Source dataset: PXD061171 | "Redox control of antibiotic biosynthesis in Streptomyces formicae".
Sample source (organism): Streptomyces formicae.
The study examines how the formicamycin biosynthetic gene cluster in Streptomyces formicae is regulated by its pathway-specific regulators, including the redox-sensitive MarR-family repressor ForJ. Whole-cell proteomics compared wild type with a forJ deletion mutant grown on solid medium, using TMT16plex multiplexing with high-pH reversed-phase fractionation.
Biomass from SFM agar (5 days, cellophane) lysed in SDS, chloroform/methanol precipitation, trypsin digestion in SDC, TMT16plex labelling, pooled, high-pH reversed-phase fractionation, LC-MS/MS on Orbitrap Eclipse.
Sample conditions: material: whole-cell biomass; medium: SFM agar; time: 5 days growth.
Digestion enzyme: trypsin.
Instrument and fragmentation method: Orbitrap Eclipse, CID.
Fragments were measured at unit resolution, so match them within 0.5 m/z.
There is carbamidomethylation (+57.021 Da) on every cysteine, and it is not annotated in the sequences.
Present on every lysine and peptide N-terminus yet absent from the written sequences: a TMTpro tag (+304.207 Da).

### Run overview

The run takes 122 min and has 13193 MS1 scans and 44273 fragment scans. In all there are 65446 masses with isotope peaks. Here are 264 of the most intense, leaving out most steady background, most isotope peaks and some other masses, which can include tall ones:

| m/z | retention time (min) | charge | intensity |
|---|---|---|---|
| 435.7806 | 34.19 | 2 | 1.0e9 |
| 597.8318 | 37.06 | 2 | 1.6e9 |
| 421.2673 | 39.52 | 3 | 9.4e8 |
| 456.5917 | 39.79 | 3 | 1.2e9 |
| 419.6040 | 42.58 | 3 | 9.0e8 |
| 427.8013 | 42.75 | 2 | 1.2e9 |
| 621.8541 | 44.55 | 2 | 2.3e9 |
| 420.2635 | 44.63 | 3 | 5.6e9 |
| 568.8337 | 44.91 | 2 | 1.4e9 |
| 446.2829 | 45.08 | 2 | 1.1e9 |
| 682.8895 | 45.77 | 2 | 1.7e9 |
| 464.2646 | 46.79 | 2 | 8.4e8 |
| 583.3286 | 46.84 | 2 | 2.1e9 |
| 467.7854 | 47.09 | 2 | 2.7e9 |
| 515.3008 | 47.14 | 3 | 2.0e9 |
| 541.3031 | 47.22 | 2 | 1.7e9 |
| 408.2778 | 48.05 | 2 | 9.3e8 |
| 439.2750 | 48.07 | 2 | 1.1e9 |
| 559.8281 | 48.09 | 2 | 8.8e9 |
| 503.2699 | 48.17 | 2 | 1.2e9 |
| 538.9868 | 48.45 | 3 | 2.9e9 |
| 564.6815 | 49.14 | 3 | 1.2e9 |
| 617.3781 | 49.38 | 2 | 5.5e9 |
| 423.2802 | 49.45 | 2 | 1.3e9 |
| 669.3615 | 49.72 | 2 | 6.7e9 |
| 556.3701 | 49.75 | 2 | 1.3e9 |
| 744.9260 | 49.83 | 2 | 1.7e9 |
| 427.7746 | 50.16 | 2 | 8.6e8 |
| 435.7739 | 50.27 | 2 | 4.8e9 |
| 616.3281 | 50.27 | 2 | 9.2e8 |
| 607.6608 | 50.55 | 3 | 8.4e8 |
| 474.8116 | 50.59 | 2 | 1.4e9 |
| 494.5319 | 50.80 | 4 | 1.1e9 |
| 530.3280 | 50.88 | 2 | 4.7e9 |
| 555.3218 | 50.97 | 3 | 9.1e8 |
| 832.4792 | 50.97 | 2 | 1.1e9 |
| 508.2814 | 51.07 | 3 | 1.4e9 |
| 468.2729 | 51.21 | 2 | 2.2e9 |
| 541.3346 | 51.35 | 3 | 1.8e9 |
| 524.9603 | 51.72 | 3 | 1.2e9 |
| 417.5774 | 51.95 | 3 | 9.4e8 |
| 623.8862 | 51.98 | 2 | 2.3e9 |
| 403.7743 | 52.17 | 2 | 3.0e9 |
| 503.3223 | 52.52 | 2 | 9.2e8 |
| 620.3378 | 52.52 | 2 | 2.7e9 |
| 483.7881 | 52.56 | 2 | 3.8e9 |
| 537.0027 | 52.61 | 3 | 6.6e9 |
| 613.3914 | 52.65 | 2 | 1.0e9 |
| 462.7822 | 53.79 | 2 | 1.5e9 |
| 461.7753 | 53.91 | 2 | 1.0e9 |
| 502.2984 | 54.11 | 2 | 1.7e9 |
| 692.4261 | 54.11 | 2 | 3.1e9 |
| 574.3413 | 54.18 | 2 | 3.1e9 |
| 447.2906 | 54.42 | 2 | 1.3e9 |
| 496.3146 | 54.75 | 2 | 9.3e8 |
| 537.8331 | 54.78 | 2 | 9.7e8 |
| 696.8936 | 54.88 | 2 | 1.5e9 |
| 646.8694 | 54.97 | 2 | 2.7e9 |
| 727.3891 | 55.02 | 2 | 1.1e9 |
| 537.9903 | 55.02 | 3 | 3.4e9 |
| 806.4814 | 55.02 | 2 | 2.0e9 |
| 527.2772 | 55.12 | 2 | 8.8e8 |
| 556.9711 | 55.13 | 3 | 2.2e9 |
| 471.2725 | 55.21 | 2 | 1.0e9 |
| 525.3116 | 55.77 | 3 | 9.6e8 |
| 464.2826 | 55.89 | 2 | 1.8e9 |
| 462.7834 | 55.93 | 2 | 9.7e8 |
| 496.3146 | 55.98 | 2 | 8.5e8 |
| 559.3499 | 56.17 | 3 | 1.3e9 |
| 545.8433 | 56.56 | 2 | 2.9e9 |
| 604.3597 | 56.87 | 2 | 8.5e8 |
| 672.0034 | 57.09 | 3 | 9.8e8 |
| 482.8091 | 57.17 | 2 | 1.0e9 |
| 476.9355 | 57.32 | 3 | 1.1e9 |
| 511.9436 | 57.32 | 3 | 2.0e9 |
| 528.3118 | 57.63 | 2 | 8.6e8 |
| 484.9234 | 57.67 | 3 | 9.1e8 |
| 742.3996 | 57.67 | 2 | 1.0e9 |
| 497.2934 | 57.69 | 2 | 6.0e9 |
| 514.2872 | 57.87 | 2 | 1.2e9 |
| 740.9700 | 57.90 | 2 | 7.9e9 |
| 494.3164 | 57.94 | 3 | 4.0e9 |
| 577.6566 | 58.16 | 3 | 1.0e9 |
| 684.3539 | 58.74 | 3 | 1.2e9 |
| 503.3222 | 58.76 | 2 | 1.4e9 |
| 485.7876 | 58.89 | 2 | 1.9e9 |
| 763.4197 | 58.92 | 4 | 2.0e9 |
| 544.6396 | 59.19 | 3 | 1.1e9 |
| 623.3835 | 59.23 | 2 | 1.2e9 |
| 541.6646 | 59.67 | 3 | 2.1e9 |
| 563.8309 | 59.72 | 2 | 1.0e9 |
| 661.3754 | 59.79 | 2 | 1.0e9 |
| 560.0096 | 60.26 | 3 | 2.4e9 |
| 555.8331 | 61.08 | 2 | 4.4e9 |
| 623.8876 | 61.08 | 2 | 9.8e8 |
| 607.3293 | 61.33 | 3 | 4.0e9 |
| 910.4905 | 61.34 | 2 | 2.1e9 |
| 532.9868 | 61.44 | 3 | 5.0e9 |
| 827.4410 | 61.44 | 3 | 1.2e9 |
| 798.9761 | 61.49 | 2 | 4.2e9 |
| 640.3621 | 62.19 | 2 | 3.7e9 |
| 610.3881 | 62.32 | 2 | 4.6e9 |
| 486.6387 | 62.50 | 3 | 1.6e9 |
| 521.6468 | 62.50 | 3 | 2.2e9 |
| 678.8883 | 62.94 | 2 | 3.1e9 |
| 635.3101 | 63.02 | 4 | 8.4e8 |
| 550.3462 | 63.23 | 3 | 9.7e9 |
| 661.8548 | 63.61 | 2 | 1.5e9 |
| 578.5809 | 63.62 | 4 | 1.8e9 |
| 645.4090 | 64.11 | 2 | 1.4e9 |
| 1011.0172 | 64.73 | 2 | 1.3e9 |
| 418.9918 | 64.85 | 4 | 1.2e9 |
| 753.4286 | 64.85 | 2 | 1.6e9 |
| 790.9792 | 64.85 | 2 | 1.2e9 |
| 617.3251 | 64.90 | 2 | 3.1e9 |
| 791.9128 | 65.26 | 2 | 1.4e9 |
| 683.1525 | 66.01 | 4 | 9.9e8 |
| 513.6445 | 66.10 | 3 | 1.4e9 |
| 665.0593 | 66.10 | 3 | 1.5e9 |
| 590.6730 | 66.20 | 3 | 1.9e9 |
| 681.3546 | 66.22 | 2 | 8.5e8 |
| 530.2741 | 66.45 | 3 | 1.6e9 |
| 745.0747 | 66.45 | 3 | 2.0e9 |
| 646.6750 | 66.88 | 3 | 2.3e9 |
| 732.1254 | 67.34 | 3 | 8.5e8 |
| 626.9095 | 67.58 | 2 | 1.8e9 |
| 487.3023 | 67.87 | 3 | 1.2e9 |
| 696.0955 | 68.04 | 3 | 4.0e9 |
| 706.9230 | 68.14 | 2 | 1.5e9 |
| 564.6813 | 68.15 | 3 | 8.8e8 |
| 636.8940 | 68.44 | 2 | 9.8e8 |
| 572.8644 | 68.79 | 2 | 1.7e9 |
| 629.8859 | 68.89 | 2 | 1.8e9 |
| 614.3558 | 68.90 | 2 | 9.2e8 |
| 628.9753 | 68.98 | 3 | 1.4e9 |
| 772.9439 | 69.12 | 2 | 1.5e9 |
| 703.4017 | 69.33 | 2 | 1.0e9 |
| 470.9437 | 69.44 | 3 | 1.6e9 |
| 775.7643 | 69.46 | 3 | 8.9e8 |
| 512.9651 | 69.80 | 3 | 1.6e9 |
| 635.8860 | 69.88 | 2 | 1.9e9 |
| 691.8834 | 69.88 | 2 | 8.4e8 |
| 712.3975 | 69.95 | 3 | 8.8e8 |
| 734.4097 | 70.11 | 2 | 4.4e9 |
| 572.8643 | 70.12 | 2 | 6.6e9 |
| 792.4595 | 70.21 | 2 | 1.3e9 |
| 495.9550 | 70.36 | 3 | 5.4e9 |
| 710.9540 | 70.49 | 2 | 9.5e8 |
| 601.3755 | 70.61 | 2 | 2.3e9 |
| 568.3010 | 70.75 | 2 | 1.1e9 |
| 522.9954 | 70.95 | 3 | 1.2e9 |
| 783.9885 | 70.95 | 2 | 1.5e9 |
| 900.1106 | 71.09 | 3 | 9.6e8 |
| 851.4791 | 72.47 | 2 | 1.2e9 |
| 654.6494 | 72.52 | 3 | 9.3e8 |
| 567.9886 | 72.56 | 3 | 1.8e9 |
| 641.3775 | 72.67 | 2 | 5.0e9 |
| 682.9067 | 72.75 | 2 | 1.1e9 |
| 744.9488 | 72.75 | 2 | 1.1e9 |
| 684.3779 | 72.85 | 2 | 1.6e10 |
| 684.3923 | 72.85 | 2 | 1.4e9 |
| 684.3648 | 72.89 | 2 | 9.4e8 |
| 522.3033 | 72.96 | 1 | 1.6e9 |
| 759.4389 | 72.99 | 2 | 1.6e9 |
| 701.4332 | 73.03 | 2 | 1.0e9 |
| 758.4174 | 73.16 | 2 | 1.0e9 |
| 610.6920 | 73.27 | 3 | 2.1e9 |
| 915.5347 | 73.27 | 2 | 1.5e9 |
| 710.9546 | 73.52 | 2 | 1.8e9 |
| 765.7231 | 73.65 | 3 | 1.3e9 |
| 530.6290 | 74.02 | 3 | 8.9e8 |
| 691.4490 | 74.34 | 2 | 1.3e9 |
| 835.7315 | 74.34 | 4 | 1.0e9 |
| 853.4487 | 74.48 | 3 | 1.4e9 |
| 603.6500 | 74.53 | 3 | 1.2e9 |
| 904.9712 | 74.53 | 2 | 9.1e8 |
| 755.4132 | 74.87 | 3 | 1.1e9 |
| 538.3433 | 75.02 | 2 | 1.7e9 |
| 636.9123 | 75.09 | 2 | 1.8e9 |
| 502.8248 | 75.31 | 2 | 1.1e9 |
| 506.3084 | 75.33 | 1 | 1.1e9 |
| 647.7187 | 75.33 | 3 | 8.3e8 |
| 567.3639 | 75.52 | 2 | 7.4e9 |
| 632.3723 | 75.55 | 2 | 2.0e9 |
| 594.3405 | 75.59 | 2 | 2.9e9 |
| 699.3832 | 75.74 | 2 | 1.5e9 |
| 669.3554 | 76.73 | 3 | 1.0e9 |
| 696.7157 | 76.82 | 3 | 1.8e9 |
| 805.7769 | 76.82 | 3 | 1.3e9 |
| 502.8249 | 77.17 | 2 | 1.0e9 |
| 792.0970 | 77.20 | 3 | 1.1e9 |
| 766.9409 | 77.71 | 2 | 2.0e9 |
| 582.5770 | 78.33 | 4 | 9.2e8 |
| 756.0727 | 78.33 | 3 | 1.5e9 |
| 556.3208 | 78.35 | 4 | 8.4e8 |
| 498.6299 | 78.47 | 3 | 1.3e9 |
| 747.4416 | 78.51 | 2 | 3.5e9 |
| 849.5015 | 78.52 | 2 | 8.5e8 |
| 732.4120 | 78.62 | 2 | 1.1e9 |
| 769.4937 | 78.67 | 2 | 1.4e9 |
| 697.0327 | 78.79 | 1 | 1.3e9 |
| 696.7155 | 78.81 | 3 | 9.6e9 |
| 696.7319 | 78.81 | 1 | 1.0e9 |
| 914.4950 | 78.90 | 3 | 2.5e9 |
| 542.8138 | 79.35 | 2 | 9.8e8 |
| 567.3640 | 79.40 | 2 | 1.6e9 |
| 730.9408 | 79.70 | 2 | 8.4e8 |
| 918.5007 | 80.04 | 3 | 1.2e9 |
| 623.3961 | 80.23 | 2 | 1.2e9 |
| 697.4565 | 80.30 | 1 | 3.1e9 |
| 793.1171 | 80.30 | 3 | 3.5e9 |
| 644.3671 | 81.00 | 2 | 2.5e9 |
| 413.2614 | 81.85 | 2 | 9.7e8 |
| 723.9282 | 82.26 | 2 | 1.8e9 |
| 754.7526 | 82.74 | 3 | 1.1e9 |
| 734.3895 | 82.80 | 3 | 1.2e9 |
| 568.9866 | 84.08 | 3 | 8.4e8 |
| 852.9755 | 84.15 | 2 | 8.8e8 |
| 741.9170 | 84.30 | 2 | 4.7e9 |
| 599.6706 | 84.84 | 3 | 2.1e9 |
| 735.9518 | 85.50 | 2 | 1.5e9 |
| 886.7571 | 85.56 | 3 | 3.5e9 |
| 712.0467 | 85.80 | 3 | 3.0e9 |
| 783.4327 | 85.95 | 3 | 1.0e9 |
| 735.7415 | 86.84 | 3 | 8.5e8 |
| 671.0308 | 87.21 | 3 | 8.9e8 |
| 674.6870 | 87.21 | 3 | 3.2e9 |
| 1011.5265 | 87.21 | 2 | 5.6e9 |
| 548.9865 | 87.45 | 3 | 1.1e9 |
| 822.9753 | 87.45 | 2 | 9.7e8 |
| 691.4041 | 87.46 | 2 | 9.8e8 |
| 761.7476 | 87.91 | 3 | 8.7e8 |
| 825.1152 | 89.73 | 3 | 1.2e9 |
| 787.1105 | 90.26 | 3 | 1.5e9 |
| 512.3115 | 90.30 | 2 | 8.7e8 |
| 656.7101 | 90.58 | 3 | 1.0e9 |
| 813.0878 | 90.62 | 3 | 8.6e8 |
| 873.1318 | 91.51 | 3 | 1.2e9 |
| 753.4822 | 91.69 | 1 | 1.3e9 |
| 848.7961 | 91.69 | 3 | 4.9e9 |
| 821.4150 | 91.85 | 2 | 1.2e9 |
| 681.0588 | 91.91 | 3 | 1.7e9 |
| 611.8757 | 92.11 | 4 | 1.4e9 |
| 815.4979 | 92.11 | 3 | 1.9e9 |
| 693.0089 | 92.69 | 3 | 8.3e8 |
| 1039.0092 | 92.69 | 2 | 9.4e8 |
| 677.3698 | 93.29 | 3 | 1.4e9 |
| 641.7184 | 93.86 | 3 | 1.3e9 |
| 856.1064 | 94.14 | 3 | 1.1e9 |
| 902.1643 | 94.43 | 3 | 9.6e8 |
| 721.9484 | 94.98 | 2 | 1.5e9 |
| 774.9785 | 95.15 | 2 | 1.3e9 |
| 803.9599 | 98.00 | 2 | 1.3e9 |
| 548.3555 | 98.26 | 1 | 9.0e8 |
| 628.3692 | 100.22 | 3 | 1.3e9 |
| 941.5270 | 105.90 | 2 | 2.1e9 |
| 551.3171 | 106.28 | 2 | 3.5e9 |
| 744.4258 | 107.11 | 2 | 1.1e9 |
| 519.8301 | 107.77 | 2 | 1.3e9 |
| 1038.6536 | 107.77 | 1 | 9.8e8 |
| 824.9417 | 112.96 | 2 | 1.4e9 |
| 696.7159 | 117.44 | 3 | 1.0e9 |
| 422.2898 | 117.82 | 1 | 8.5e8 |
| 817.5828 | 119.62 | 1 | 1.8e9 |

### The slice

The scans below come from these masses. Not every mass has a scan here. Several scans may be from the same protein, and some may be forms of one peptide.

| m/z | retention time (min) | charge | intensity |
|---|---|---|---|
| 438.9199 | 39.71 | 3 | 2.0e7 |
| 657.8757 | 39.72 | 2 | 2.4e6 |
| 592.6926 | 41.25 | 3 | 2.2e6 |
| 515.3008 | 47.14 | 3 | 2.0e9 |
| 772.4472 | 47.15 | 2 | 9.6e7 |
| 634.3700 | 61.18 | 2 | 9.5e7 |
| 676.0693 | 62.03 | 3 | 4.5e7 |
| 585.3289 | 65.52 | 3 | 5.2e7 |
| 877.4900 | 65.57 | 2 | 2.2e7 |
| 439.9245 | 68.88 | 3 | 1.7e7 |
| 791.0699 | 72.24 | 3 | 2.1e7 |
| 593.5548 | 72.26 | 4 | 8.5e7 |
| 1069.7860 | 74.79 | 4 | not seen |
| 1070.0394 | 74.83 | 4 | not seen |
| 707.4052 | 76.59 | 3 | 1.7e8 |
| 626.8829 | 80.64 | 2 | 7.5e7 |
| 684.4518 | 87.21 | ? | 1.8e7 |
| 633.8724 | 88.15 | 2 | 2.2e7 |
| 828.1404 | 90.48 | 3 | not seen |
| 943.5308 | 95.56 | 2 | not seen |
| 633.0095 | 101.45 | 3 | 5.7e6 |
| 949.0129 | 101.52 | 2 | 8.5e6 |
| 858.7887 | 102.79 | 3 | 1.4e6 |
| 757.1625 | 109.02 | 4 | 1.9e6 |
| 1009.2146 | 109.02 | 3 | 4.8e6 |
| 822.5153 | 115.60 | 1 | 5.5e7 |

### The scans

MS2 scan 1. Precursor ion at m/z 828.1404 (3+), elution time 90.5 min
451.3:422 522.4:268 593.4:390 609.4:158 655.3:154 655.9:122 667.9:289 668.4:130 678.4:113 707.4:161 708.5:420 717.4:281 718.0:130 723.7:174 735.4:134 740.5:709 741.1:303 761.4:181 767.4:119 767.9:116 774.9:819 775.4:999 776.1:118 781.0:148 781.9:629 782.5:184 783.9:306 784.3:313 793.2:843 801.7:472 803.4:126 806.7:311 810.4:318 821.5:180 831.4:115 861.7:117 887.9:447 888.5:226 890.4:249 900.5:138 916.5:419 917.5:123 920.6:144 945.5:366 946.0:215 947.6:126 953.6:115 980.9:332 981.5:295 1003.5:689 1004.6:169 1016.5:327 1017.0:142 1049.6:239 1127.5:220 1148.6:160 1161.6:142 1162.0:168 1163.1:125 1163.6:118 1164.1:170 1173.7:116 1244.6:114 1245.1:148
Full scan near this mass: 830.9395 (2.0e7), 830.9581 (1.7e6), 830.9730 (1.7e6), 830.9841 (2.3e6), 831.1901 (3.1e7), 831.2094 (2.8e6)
Peptide: DLLDELPPHVEVIDAAK (secure)
Matched peaks:
  451.3 y1
  522.4 y2
  593.4 y3
  667.9 b9 2+
  708.5 y4
  717.4 b10 2+
  740.5 y11 2+
  761.4 b4
  781.9 b11 2+
  821.5 y5
  831.4 b12 2+
  861.7 y13 2+
  887.9 b13 2+
  890.4 b5
  920.6 y6
  945.5 b14 2+
  980.9 b15 2+
  1003.5 b6
  1004.6 b6 M+1
  1016.5 b16 2+
  1049.6 y7
  1148.6 y8

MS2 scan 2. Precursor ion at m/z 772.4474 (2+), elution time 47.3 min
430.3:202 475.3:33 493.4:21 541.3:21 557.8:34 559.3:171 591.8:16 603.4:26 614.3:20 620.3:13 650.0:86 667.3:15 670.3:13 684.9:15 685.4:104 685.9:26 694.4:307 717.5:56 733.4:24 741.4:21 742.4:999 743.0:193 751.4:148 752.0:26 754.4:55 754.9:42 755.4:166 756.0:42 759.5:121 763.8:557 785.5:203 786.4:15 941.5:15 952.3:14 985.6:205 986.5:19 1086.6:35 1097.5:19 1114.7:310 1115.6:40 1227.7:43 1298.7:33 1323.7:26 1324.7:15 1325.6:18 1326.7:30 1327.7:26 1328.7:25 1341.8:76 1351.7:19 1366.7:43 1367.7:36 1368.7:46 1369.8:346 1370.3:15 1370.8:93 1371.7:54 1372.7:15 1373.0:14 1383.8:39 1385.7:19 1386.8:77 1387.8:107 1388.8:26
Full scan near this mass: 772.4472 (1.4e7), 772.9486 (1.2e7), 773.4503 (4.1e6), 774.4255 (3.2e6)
Peptide: GLQRPEEIAAR (secure)
Matched peaks:
  430.3 y4
  475.3 b2
  541.3 y5-H2O
  559.3 y5
  603.4 b3
  650.0 b9 2+
  685.4 b10 2+
  741.4 b4-H2O
  742.4 b4-NH3
  759.5 b4
  763.8 precursor-H2O 2+
  785.5 y7
  786.4 y7 M+1
  985.6 b6
  986.5 b6 M+1
  1086.6 a7
  1114.7 b7
  1115.6 b7 M+1
  1227.7 b8
  1298.7 b9
  1341.8 a10
  1369.8 b10

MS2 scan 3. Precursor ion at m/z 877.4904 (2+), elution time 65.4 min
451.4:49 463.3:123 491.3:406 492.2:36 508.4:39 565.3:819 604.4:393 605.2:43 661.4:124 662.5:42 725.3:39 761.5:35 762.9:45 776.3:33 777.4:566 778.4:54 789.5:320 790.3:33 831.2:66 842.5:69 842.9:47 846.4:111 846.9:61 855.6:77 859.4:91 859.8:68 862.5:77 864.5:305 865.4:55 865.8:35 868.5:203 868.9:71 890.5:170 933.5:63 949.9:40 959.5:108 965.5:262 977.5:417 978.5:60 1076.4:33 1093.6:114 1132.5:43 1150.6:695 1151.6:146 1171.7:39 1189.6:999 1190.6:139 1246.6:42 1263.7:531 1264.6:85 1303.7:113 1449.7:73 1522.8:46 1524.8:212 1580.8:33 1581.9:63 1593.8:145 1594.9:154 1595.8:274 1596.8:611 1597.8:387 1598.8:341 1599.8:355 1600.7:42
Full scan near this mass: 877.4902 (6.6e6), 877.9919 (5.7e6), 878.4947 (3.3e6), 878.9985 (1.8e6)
Peptide: WIGQTSPDGGK (secure)
Matched peaks:
  451.4 y1
  463.3 a1
  491.3 b1
  492.2 b1 M+1
  508.4 y2
  565.3 y3
  604.4 b2
  605.2 b2 M+1
  661.4 b3
  662.5 b3 M+1
  761.5 a4
  777.4 y5
  778.4 y5 M+1
  789.5 b4
  790.3 b4 M+1
  846.4 y6-H2O
  862.5 a5
  864.5 y6
  865.4 y6 M+1
  868.5 precursor-H2O 2+
  890.5 b5
  959.5 b6-H2O
  965.5 y7
  977.5 b6
  978.5 b6 M+1
  1093.6 y8
  1132.5 y9-H2O
  1150.6 y9
  1151.6 y9 M+1
  1171.7 b8-H2O
  1189.6 b8
  1190.6 b8 M+1
  1263.7 y10
  1264.6 y10 M+1
  1303.7 b10

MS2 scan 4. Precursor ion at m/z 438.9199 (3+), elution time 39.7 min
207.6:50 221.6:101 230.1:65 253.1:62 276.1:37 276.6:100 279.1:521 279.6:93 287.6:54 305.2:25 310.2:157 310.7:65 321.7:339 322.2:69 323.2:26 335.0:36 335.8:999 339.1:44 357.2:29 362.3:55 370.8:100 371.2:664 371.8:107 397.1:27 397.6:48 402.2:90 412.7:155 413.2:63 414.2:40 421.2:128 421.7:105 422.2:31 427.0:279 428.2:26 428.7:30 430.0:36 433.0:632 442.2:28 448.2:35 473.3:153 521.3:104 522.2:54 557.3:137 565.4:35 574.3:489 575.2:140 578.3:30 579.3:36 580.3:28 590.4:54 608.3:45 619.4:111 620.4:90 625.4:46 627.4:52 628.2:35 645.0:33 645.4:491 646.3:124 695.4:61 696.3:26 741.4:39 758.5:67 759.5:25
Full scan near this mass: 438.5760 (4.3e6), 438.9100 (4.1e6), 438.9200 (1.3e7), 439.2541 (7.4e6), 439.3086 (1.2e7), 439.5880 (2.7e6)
Peptide: HDLATAQVR (secure)
Matched peaks:
  221.6 b1 2+
  279.1 b2 2+
  287.6 y5 2+
  335.8 b3 2+
  371.2 b4 2+
  402.2 y3
  412.7 b5-H2O 2+
  421.7 b5 2+
  433.0 precursor-H2O 3+
  442.2 b1
  473.3 y4
  521.3 b7 2+
  557.3 b2
  574.3 y5
  575.2 y5 M+1
  645.4 y6
  646.3 y6 M+1
  741.4 b4
  758.5 y7
  759.5 y7 M+1

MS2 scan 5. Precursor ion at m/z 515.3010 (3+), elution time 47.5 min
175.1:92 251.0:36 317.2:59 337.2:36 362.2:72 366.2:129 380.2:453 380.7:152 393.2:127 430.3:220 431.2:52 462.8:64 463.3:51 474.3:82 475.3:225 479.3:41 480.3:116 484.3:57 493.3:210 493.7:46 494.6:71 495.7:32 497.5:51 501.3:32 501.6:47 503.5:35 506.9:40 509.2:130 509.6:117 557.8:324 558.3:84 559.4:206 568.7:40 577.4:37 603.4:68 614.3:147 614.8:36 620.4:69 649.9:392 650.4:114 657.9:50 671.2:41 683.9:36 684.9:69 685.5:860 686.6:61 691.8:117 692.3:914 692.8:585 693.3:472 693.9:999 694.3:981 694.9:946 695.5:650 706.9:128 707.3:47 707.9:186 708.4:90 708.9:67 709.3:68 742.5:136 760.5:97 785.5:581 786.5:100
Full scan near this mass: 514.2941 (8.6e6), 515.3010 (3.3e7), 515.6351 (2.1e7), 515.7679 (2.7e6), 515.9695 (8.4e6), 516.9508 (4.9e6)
The same neutral mass as scan 2, in a different charge state and at about the same time. Recurring here: that scan's b2, b3, b9 2+, b10 2+, y4, y5 and y7.
Peptide: GLQRPEEIAAR (secure)
Matched peaks:
  175.1 y1
  317.2 y3
  362.2 b1
  380.2 b4 2+
  393.2 y7 2+
  430.3 y4
  431.2 y4 M+1
  475.3 b2
  493.3 b6 2+
  509.6 precursor-H2O 3+
  557.8 b7 2+
  559.4 y5
  603.4 b3
  614.3 b8 2+
  649.9 b9 2+
  685.5 b10 2+
  742.5 b4-NH3
  785.5 y7
  786.5 y7 M+1

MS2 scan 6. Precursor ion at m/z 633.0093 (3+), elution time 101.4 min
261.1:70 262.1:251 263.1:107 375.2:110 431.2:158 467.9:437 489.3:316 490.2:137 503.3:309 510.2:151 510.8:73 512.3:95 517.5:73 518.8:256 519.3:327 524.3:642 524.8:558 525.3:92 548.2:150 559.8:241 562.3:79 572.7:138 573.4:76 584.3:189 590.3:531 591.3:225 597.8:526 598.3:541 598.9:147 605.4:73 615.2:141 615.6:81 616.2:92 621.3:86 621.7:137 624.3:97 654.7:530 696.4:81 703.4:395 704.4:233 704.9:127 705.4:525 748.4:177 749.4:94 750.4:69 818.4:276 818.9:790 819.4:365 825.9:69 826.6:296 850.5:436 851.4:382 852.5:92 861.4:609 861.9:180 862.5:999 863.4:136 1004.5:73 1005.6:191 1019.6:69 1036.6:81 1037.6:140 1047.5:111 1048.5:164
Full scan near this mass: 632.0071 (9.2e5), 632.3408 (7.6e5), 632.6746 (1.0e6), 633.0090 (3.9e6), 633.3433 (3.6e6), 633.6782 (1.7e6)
Peptide: AAEDGLWFITNLSR (secure)
Matched peaks:
  262.1 y2
  375.2 y3
  489.3 y4
  490.2 y4 M+1
  518.8 y8 2+
  524.3 b7 2+
  548.2 a3
  573.4 y5-NH3
  590.3 y5
  591.3 y5 M+1
  597.8 b8 2+
  654.7 b9 2+
  703.4 y6
  704.4 y6 M+1
  704.9 b10 2+
  748.4 b5
  749.4 b5 M+1
  818.9 b12 2+
  850.5 y7
  861.4 b6
  861.9 b13 2+
  1036.6 y8
  1047.5 b7

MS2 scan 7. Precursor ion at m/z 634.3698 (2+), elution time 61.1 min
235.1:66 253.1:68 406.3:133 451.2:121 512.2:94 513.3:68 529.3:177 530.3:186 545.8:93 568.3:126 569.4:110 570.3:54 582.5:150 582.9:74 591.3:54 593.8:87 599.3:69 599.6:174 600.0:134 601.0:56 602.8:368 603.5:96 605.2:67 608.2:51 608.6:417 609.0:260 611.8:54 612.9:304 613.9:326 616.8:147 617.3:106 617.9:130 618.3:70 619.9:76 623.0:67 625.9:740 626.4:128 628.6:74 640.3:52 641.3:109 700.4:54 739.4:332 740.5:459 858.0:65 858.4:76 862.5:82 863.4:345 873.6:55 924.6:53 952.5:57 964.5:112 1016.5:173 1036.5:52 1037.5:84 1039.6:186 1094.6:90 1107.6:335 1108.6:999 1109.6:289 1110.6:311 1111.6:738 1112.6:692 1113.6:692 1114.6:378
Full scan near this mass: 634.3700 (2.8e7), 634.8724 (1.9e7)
Peptide: TYAVPSIGR (probable)
Matched peaks:
  406.3 b1
  512.2 y5-NH3
  529.3 y5
  625.9 precursor-H2O 2+
  640.3 b3
  739.4 b4
  862.5 y8
  1036.5 b7

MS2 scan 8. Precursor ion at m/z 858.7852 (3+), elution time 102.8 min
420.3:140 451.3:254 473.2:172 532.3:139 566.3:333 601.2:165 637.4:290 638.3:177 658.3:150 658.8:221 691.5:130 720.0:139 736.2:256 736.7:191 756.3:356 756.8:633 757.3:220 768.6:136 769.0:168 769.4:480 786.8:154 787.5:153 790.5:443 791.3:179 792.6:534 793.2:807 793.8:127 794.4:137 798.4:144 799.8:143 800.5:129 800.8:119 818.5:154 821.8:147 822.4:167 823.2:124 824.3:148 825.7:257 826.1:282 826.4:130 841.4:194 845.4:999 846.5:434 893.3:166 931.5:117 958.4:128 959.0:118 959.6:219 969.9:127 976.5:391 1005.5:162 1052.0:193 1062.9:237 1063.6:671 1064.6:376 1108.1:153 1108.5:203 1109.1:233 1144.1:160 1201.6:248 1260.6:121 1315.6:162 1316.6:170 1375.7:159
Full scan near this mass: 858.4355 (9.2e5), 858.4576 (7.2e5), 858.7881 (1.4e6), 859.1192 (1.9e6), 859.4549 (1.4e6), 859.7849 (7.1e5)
Peptide: LCLVWSPVDPLCEEVIANR (probable)
Matched peaks:
  473.2 y4
  601.2 y10 2+
  658.8 y11 2+
  691.5 b3
  736.7 b10 2+
  756.8 y13 2+
  790.5 b4
  791.3 b4 M+1
  793.2 b11 2+
  799.8 y14 2+
  893.3 y15 2+
  976.5 b5
  1063.6 b6
  1064.6 b6 M+1
  1108.1 b16 2+
  1315.6 y11

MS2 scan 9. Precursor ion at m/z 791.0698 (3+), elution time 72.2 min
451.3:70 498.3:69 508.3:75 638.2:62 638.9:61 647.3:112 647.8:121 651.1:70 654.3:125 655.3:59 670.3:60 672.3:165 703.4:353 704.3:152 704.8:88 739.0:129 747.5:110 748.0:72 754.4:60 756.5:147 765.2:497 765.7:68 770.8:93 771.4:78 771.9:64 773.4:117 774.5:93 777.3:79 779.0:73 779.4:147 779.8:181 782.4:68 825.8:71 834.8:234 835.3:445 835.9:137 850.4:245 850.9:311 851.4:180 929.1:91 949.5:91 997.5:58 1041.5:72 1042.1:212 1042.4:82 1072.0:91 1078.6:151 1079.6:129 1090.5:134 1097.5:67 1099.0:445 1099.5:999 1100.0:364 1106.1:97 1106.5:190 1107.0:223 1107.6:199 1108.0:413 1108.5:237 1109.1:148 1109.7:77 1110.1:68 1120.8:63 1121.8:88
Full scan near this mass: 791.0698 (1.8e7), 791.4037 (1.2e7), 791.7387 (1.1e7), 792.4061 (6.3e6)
Peptide: AVLDFVEHGPGASDRPEDR (probable)
Matched peaks:
  498.3 y4-H2O
  647.3 y12 2+
  654.3 y5-H2O
  672.3 y5
  703.4 b4
  704.3 b4 M+1
  825.8 y15-H2O 2+
  835.3 y15 2+
  850.9 b14 2+
  1041.5 b17 2+
  1078.6 b7
  1079.6 b7 M+1
  1099.0 b18 2+
  1099.5 y10

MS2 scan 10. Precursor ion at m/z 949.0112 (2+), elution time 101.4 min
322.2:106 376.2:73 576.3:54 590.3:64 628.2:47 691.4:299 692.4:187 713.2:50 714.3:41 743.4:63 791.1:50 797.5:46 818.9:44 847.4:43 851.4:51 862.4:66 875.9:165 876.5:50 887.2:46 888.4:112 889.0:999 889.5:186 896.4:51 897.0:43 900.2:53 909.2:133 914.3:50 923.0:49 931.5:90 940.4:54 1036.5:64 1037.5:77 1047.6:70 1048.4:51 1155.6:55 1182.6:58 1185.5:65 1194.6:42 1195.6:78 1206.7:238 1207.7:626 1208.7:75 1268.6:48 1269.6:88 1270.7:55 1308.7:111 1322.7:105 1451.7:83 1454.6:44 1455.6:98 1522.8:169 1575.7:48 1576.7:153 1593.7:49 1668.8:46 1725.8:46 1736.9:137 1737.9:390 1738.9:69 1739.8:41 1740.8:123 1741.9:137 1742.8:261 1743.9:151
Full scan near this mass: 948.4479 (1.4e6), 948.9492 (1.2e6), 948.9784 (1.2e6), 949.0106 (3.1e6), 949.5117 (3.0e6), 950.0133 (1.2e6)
The same neutral mass as scan 6, in a different charge state and at about the same time. Shared peaks include that scan's b7, y5 and y8.
Peptide: AAEDGLWFITNLSR (probable)
Matched peaks:
  376.2 b1
  576.3 b3
  590.3 y5
  691.4 b4
  1036.5 y8
  1047.6 b7
  1048.4 b7 M+1
  1194.6 b8
  1206.7 y10
  1522.8 b11

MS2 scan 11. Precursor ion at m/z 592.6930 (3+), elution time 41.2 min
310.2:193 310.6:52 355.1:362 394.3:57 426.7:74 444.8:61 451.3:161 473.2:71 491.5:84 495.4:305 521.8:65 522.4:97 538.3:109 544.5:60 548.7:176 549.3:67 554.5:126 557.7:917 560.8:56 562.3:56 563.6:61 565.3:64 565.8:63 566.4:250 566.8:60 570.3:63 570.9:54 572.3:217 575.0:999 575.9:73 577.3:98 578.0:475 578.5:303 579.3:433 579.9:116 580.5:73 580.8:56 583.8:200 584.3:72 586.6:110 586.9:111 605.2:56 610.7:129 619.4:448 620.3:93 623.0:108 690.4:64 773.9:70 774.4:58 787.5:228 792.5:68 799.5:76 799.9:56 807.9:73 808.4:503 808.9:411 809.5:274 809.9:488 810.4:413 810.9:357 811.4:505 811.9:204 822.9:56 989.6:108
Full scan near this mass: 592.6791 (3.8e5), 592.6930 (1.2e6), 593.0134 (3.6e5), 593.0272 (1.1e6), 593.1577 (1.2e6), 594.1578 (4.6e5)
Peptide: RTTPQTPAPAK (secure)
Matched peaks:
  310.2 y3 2+
  394.3 y5 2+
  451.3 y1
  495.4 b6 2+
  522.4 y2
  557.7 y8 2+
  562.3 b2
  579.3 b8 2+
  586.9 precursor-H2O 3+
  619.4 y3
  620.3 y3 M+1
  690.4 y4
  787.5 y5
  989.6 b6

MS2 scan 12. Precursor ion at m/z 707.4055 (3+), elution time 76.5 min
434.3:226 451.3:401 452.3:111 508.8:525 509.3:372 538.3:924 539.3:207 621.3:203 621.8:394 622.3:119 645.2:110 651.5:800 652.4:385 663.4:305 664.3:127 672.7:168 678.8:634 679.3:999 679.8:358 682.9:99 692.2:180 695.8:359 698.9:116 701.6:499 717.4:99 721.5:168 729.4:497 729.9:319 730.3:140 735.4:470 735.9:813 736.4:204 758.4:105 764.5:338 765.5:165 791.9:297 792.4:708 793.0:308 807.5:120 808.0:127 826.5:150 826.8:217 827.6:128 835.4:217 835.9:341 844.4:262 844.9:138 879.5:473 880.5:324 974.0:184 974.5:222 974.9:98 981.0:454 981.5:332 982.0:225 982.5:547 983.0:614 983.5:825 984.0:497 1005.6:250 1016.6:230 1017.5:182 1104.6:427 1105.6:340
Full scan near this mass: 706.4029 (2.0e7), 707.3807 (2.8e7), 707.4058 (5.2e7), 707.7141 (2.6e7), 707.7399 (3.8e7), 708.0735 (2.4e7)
Peptide: AVLECAGVHDILSK (secure)
Matched peaks:
  434.3 y1-NH3
  451.3 y1
  452.3 y1 M+1
  538.3 y2
  539.3 y2 M+1
  621.3 b9 2+
  651.5 y3
  652.4 y3 M+1
  679.3 b10 2+
  701.6 precursor-H2O 3+
  717.4 b4
  735.9 b11 2+
  764.5 y4
  765.5 y4 M+1
  792.4 b12 2+
  826.5 b13-H2O 2+
  835.9 b13 2+
  879.5 y5
  880.5 y5 M+1
  1005.6 b7
  1016.6 y6
  1017.5 y6 M+1
  1104.6 b8
  1105.6 b8 M+1

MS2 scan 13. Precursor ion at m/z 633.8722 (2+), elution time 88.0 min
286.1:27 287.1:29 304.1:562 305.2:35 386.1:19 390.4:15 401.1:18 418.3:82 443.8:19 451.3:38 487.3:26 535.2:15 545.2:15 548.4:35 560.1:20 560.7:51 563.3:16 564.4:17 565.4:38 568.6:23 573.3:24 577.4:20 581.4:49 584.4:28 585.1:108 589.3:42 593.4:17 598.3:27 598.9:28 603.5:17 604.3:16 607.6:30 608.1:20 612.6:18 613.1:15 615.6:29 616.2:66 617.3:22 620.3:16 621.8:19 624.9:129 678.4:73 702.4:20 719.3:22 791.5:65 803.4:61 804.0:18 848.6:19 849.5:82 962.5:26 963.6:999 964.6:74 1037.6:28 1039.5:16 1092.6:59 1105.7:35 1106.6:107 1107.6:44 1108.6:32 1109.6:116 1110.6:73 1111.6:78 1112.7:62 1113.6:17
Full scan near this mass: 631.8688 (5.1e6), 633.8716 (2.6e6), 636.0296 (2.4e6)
Peptide: LFLLGDER (secure)
Matched peaks:
  287.1 y2-NH3
  304.1 y2
  418.3 b1
  565.4 b2
  589.3 y5
  624.9 precursor-H2O 2+
  678.4 b3
  702.4 y6
  791.5 b4
  848.6 b5
  849.5 y7
  963.6 b6
  964.6 b6 M+1
  1092.6 b7

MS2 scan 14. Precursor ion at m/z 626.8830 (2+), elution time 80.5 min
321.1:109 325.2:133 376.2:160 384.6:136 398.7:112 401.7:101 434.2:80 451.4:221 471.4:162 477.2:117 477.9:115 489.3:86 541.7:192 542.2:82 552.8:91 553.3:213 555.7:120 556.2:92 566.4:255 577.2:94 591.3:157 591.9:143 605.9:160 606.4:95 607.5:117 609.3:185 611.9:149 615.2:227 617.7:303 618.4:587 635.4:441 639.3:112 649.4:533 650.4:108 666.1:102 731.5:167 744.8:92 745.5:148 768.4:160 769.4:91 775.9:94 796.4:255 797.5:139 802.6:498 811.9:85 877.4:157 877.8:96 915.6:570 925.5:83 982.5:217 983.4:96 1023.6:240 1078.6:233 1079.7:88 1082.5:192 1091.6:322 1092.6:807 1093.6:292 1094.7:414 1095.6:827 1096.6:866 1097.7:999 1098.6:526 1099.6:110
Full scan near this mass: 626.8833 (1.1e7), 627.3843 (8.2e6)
Peptide: ALELALYR (secure)
Matched peaks:
  376.2 b1
  434.2 y3-NH3
  451.4 y3
  471.4 b2-H2O
  489.3 b2
  617.7 precursor-H2O 2+
  635.4 y5
  731.5 b4
  802.6 b5
  877.4 y7
  915.6 b6
  1078.6 b7
  1079.7 b7 M+1

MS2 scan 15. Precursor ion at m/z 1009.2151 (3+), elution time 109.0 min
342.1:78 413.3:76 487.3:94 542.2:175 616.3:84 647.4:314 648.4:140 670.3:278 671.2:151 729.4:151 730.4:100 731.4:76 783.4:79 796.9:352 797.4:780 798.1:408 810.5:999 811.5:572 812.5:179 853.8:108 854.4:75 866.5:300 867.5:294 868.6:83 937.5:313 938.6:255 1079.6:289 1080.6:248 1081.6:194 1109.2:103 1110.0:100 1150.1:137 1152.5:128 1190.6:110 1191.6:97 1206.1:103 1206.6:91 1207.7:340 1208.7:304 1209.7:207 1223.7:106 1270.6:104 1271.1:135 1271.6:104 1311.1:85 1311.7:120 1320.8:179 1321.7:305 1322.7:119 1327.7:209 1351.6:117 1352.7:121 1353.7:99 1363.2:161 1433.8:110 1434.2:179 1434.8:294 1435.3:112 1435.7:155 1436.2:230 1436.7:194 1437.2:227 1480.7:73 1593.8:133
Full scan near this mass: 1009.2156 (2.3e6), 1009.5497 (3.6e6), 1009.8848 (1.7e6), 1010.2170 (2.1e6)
Peptide: TAGLYPEDAEQLLLQAAAHLELAGAR (secure)
Matched peaks:
  487.3 y5
  616.3 y6
  647.4 b4
  648.4 b4 M+1
  729.4 y7
  810.5 b5
  811.5 b5 M+1
  866.5 y8
  937.5 y9
  1079.6 y11
  1190.6 y12-NH3 or y22 2+
  1206.1 b20 2+
  1207.7 y12
  1208.7 y12 M+1
  1270.6 b21 2+
  1311.1 y25 2+
  1320.8 y13
  1351.6 b10
  1352.7 b10 M+1
  1433.8 y14

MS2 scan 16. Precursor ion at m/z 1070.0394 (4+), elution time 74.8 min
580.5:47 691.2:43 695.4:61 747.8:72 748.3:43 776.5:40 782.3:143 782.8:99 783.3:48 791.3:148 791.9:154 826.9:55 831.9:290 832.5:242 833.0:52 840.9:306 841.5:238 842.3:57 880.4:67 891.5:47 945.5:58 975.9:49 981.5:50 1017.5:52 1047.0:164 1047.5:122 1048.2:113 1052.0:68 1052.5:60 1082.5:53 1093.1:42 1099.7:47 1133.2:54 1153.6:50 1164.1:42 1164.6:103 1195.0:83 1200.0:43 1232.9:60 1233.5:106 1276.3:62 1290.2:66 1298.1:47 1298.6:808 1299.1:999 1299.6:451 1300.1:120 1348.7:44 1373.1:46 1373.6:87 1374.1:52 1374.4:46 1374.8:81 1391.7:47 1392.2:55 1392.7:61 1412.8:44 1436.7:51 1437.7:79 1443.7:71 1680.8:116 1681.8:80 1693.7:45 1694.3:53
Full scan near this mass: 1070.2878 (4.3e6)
Peptide: RSLDDSGEGCLSVPTAYAPLARPDYAEVTGQDEK via the M+1 peak (secure)
Matched peaks:
  580.5 y2
  695.4 y3
  776.5 b4
  791.9 b12 2+
  831.9 b13-H2O 2+
  840.9 b13 2+
  880.4 y5
  891.5 b5
  981.5 y6
  1047.0 y16 2+
  1082.5 y17 2+
  1164.1 y18 2+
  1164.6 b8
  1195.0 b31 3+
  1233.5 b21 2+
  1299.1 y21 2+
  1391.7 y23 2+
  1443.7 y10
  1680.8 b13
  1681.8 b13 M+1

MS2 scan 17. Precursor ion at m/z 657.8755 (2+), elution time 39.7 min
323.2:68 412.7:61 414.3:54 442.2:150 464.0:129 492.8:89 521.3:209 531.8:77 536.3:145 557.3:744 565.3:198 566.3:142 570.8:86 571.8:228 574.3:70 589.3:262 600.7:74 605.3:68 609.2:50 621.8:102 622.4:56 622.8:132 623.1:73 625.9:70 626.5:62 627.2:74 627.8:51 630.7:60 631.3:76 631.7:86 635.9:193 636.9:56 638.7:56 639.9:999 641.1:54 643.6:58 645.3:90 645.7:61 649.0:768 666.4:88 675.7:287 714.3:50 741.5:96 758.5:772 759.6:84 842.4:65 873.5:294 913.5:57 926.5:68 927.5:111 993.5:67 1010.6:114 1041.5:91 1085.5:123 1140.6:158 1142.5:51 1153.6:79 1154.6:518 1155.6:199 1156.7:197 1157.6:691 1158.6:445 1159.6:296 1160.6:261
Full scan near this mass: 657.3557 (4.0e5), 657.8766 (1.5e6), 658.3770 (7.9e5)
The same neutral mass as scan 4, in a different charge state and at about the same time. Shared peaks include that scan's b1, b2, b4, b7 2+, y5, y6 and y7.
Peptide: HDLATAQVR (secure)
Matched peaks:
  323.2 y6 2+
  414.3 a1
  442.2 b1
  521.3 b7 2+
  557.3 b2
  570.8 b8 2+
  574.3 y5
  645.3 y6
  649.0 precursor-H2O 2+
  741.5 b4
  758.5 y7
  759.6 y7 M+1
  842.4 b5
  873.5 y8
  913.5 b6
  1041.5 b7
  1140.6 b8

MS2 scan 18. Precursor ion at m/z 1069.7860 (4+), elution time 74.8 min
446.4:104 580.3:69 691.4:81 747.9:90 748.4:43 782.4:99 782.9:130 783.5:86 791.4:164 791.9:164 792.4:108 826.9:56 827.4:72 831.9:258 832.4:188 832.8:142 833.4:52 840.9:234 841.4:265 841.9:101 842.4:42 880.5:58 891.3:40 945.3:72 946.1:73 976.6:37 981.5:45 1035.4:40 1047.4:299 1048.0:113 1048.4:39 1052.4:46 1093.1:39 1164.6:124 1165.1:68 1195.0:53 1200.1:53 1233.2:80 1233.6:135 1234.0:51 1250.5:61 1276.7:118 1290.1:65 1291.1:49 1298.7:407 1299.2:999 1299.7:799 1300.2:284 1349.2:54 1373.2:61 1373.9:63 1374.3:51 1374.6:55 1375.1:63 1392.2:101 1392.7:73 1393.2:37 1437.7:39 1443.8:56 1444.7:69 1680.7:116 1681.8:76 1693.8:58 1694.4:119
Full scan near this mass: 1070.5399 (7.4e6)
Peptide: RSLDDSGEGCLSVPTAYAPLARPDYAEVTGQDEK (probable)
Matched peaks:
  446.4 b5 2+
  580.3 y2
  691.4 b10 2+
  747.9 b11 2+
  791.9 b12 2+
  840.9 b13 2+
  880.5 y5
  891.3 b5
  981.5 y6
  1035.4 b7
  1047.4 y16 2+
  1048.0 b17-H2O 2+
  1164.6 b8
  1233.6 b21 2+
  1298.7 y21 2+
  1392.2 y23 2+
  1443.8 y10
  1680.7 b13
  1681.8 b13 M+1

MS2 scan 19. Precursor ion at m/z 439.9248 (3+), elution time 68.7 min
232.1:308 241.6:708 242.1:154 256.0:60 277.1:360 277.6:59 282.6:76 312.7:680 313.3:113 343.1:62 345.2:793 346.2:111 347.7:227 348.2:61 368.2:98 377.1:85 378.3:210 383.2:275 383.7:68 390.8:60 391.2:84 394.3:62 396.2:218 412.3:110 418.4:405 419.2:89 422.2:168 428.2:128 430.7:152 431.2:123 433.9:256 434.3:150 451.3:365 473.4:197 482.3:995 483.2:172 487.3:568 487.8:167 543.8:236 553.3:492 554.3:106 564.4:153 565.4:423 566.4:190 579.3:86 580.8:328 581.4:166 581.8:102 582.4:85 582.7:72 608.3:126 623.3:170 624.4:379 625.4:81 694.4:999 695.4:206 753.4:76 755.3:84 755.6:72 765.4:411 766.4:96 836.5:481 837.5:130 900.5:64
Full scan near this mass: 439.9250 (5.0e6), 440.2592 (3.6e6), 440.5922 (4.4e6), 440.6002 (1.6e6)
Peptide: LFEAAHLGR (secure)
Matched peaks:
  232.1 y2
  241.6 y4 2+
  277.1 y5 2+
  312.7 y6 2+
  345.2 y3
  377.1 y7 2+
  383.2 b4 2+
  418.4 b1
  419.2 b1 M+1
  433.9 precursor-H2O 3+
  482.3 y4
  483.2 y4 M+1
  487.3 b6 2+
  543.8 b7 2+
  553.3 y5
  554.3 y5 M+1
  565.4 b2
  566.4 b2 M+1
  624.4 y6
  625.4 y6 M+1
  694.4 b3
  695.4 b3 M+1
  753.4 y7
  765.4 b4
  766.4 b4 M+1
  836.5 b5
  837.5 b5 M+1
  900.5 y8

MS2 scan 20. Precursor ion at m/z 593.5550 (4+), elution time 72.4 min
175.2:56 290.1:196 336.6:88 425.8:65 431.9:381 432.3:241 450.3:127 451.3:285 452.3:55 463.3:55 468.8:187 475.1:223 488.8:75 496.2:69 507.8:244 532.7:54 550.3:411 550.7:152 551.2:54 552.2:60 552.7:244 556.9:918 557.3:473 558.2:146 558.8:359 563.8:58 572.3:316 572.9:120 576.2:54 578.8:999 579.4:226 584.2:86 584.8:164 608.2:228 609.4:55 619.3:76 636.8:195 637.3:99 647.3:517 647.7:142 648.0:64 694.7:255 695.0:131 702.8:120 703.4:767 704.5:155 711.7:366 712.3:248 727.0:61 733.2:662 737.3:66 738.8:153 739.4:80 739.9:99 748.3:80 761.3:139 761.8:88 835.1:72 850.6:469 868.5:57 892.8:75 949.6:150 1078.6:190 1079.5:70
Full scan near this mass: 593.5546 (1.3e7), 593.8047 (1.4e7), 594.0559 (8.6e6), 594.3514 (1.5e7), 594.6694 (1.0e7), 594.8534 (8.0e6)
The same neutral mass as scan 9, at another charge and at about the same time. The peaks in common include that scan's b4, b7, y12 2+ and y15 2+.
Peptide: AVLDFVEHGPGASDRPEDR (secure)
Matched peaks:
  175.2 y1
  290.1 y2
  336.6 y5 2+
  431.9 y12 3+
  550.3 y10 2+
  556.9 y15 3+
  578.8 y11 2+
  608.2 b8 2+
  636.8 b9 2+
  647.3 y12 2+
  694.7 b17 3+
  702.8 y13-H2O 2+
  703.4 b4
  704.5 b4 M+1
  711.7 y13 2+
  733.2 b18 3+
  761.3 y14 2+
  835.1 y15 2+
  850.6 b14 2+ or b5
  949.6 b6
  1078.6 b7
  1079.5 b7 M+1

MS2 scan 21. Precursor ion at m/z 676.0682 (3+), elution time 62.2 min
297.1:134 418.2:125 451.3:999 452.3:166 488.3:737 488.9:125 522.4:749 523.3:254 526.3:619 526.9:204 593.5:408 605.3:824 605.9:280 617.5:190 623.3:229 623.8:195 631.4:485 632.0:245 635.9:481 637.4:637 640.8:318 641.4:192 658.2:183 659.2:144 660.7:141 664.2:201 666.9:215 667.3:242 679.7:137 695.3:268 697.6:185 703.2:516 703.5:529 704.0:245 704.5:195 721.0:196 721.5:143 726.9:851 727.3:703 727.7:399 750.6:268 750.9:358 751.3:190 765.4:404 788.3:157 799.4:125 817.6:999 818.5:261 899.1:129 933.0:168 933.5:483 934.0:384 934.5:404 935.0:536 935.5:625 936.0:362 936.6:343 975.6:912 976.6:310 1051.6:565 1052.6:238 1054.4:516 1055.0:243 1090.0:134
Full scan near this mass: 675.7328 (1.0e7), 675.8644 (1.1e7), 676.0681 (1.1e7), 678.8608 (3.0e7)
Peptide: IQGTIPHPIQGEK (secure)
Matched peaks:
  418.2 b1
  451.3 y1
  452.3 y1 M+1
  488.3 y6 2+
  526.3 b7 2+
  605.3 y8 2+
  631.4 b9 2+
  637.4 y3
  695.3 b10 2+
  765.4 y4
  788.3 b12 2+
  799.4 b5-H2O
  817.6 b5
  818.5 b5 M+1
  975.6 y6
  976.6 y6 M+1
  1051.6 b7
  1052.6 b7 M+1

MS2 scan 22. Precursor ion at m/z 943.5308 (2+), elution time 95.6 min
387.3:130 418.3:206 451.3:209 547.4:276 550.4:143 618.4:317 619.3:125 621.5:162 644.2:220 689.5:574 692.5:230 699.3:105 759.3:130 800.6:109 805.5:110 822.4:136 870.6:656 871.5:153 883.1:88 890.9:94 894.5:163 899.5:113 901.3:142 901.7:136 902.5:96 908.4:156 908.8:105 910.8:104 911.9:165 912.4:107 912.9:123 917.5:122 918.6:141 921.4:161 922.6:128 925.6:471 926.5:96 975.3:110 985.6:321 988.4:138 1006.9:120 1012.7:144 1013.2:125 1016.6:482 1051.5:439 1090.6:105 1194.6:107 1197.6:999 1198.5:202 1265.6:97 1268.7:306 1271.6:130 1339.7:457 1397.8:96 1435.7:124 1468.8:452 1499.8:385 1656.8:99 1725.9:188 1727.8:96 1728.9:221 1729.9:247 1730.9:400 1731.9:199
Peptide: LEAAPDDAAILDVLR (secure)
Matched peaks:
  387.3 y3
  418.3 b1
  547.4 b2
  618.4 b3
  619.3 b3 M+1
  689.5 b4
  870.6 y8
  871.5 y8 M+1
  985.6 y9
  1016.6 b7
  1197.6 y11
  1198.5 y11 M+1
  1268.7 y12
  1271.6 b10
  1339.7 y13
  1468.8 y14
  1499.8 b12

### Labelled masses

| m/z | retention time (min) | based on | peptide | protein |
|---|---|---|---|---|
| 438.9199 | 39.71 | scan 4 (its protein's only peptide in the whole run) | HDLATAQVR | ATP-binding protein (A0A291QGC5) (rests on one peptide) |
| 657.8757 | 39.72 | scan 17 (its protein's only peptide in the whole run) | HDLATAQVR | ATP-binding protein (A0A291QGC5) (rests on one peptide) |
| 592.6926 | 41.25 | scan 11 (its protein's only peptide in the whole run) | RTTPQTPAPAK | Magnesium and cobalt transport protein CorA (A0A291QJ44) (rests on one peptide) |
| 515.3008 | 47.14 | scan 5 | GLQRPEEIAAR | rpsE |
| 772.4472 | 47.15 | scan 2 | GLQRPEEIAAR | rpsE |
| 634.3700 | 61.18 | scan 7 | TYAVPSIGR | DUF2236 protein (A0A291Q1U3) |
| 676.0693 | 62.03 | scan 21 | IQGTIPHPIQGEK | rpsE |
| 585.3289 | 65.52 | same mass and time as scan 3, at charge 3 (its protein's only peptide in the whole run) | WIGQTSPDGGK | Secreted protein (A0A291QN11) (rests on one peptide) |
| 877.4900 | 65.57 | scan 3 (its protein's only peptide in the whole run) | WIGQTSPDGGK | Secreted protein (A0A291QN11) (rests on one peptide) |
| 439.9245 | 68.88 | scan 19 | LFEAAHLGR | Hydrolase, putative (A0A291QJZ1) |
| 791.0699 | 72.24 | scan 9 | AVLDFVEHGPGASDRPEDR | Hydrolase, putative (A0A291QJZ1) |
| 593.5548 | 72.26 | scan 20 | AVLDFVEHGPGASDRPEDR | Hydrolase, putative (A0A291QJZ1) |
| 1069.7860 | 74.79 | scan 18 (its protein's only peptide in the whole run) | RSLDDSGEGCLSVPTAYAPLARPDYAEVTGQDEK | def (rests on one peptide) |
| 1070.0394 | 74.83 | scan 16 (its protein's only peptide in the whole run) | RSLDDSGEGCLSVPTAYAPLARPDYAEVTGQDEK via the M+1 peak | def (rests on one peptide) |
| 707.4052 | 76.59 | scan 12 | AVLECAGVHDILSK | rpsE |
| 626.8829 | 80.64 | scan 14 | ALELALYR | DUF2236 protein (A0A291Q1U3) |
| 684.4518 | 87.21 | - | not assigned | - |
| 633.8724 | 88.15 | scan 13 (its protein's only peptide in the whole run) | LFLLGDER | Signal peptidase I (A0A291QGH2) (rests on one peptide) |
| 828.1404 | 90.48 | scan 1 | DLLDELPPHVEVIDAAK | Siroheme synthase (A0A291Q4C4) |
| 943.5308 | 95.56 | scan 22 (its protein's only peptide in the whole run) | LEAAPDDAAILDVLR | PTS system, mannose-specific IIB component (A0A291Q9L1) (rests on one peptide) |
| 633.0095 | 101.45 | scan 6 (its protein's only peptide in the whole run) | AAEDGLWFITNLSR | Putative cytochrome P450 hydroxylase (A0A291Q0P5) (rests on one peptide) |
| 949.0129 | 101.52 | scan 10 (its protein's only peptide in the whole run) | AAEDGLWFITNLSR | Putative cytochrome P450 hydroxylase (A0A291Q0P5) (rests on one peptide) |
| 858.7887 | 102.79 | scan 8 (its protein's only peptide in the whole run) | LCLVWSPVDPLCEEVIANR | Exoenzymes regulatory protein AepA (A0A291QIT0) (rests on one peptide) |
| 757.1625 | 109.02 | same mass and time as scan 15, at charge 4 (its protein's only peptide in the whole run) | TAGLYPEDAEQLLLQAAAHLELAGAR | Preprotein translocase subunit SecA (A0A291Q940) (rests on one peptide) |
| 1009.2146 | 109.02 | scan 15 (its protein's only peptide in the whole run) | TAGLYPEDAEQLLLQAAAHLELAGAR | Preprotein translocase subunit SecA (A0A291Q940) (rests on one peptide) |
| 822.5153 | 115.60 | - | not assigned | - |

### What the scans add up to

- Scans 2, 5, 12 and 21: 3 peptides of Small ribosomal subunit protein uS5 (rpsE, A0A291QDF2). These scans cover residues 99-111, 135-148 and 168-178 of its 200 residues.
- Scans 7 and 14: 2 peptides of DUF2236 protein (KY5_0544c, A0A291Q1U3). These scans cover residues 39-55 of its 302 residues.
- Scans 9, 19 and 20: 2 peptides of Hydrolase, putative (KY5_6755c, A0A291QJZ1). These scans cover residues 47-55 and 274-292 of its 300 residues.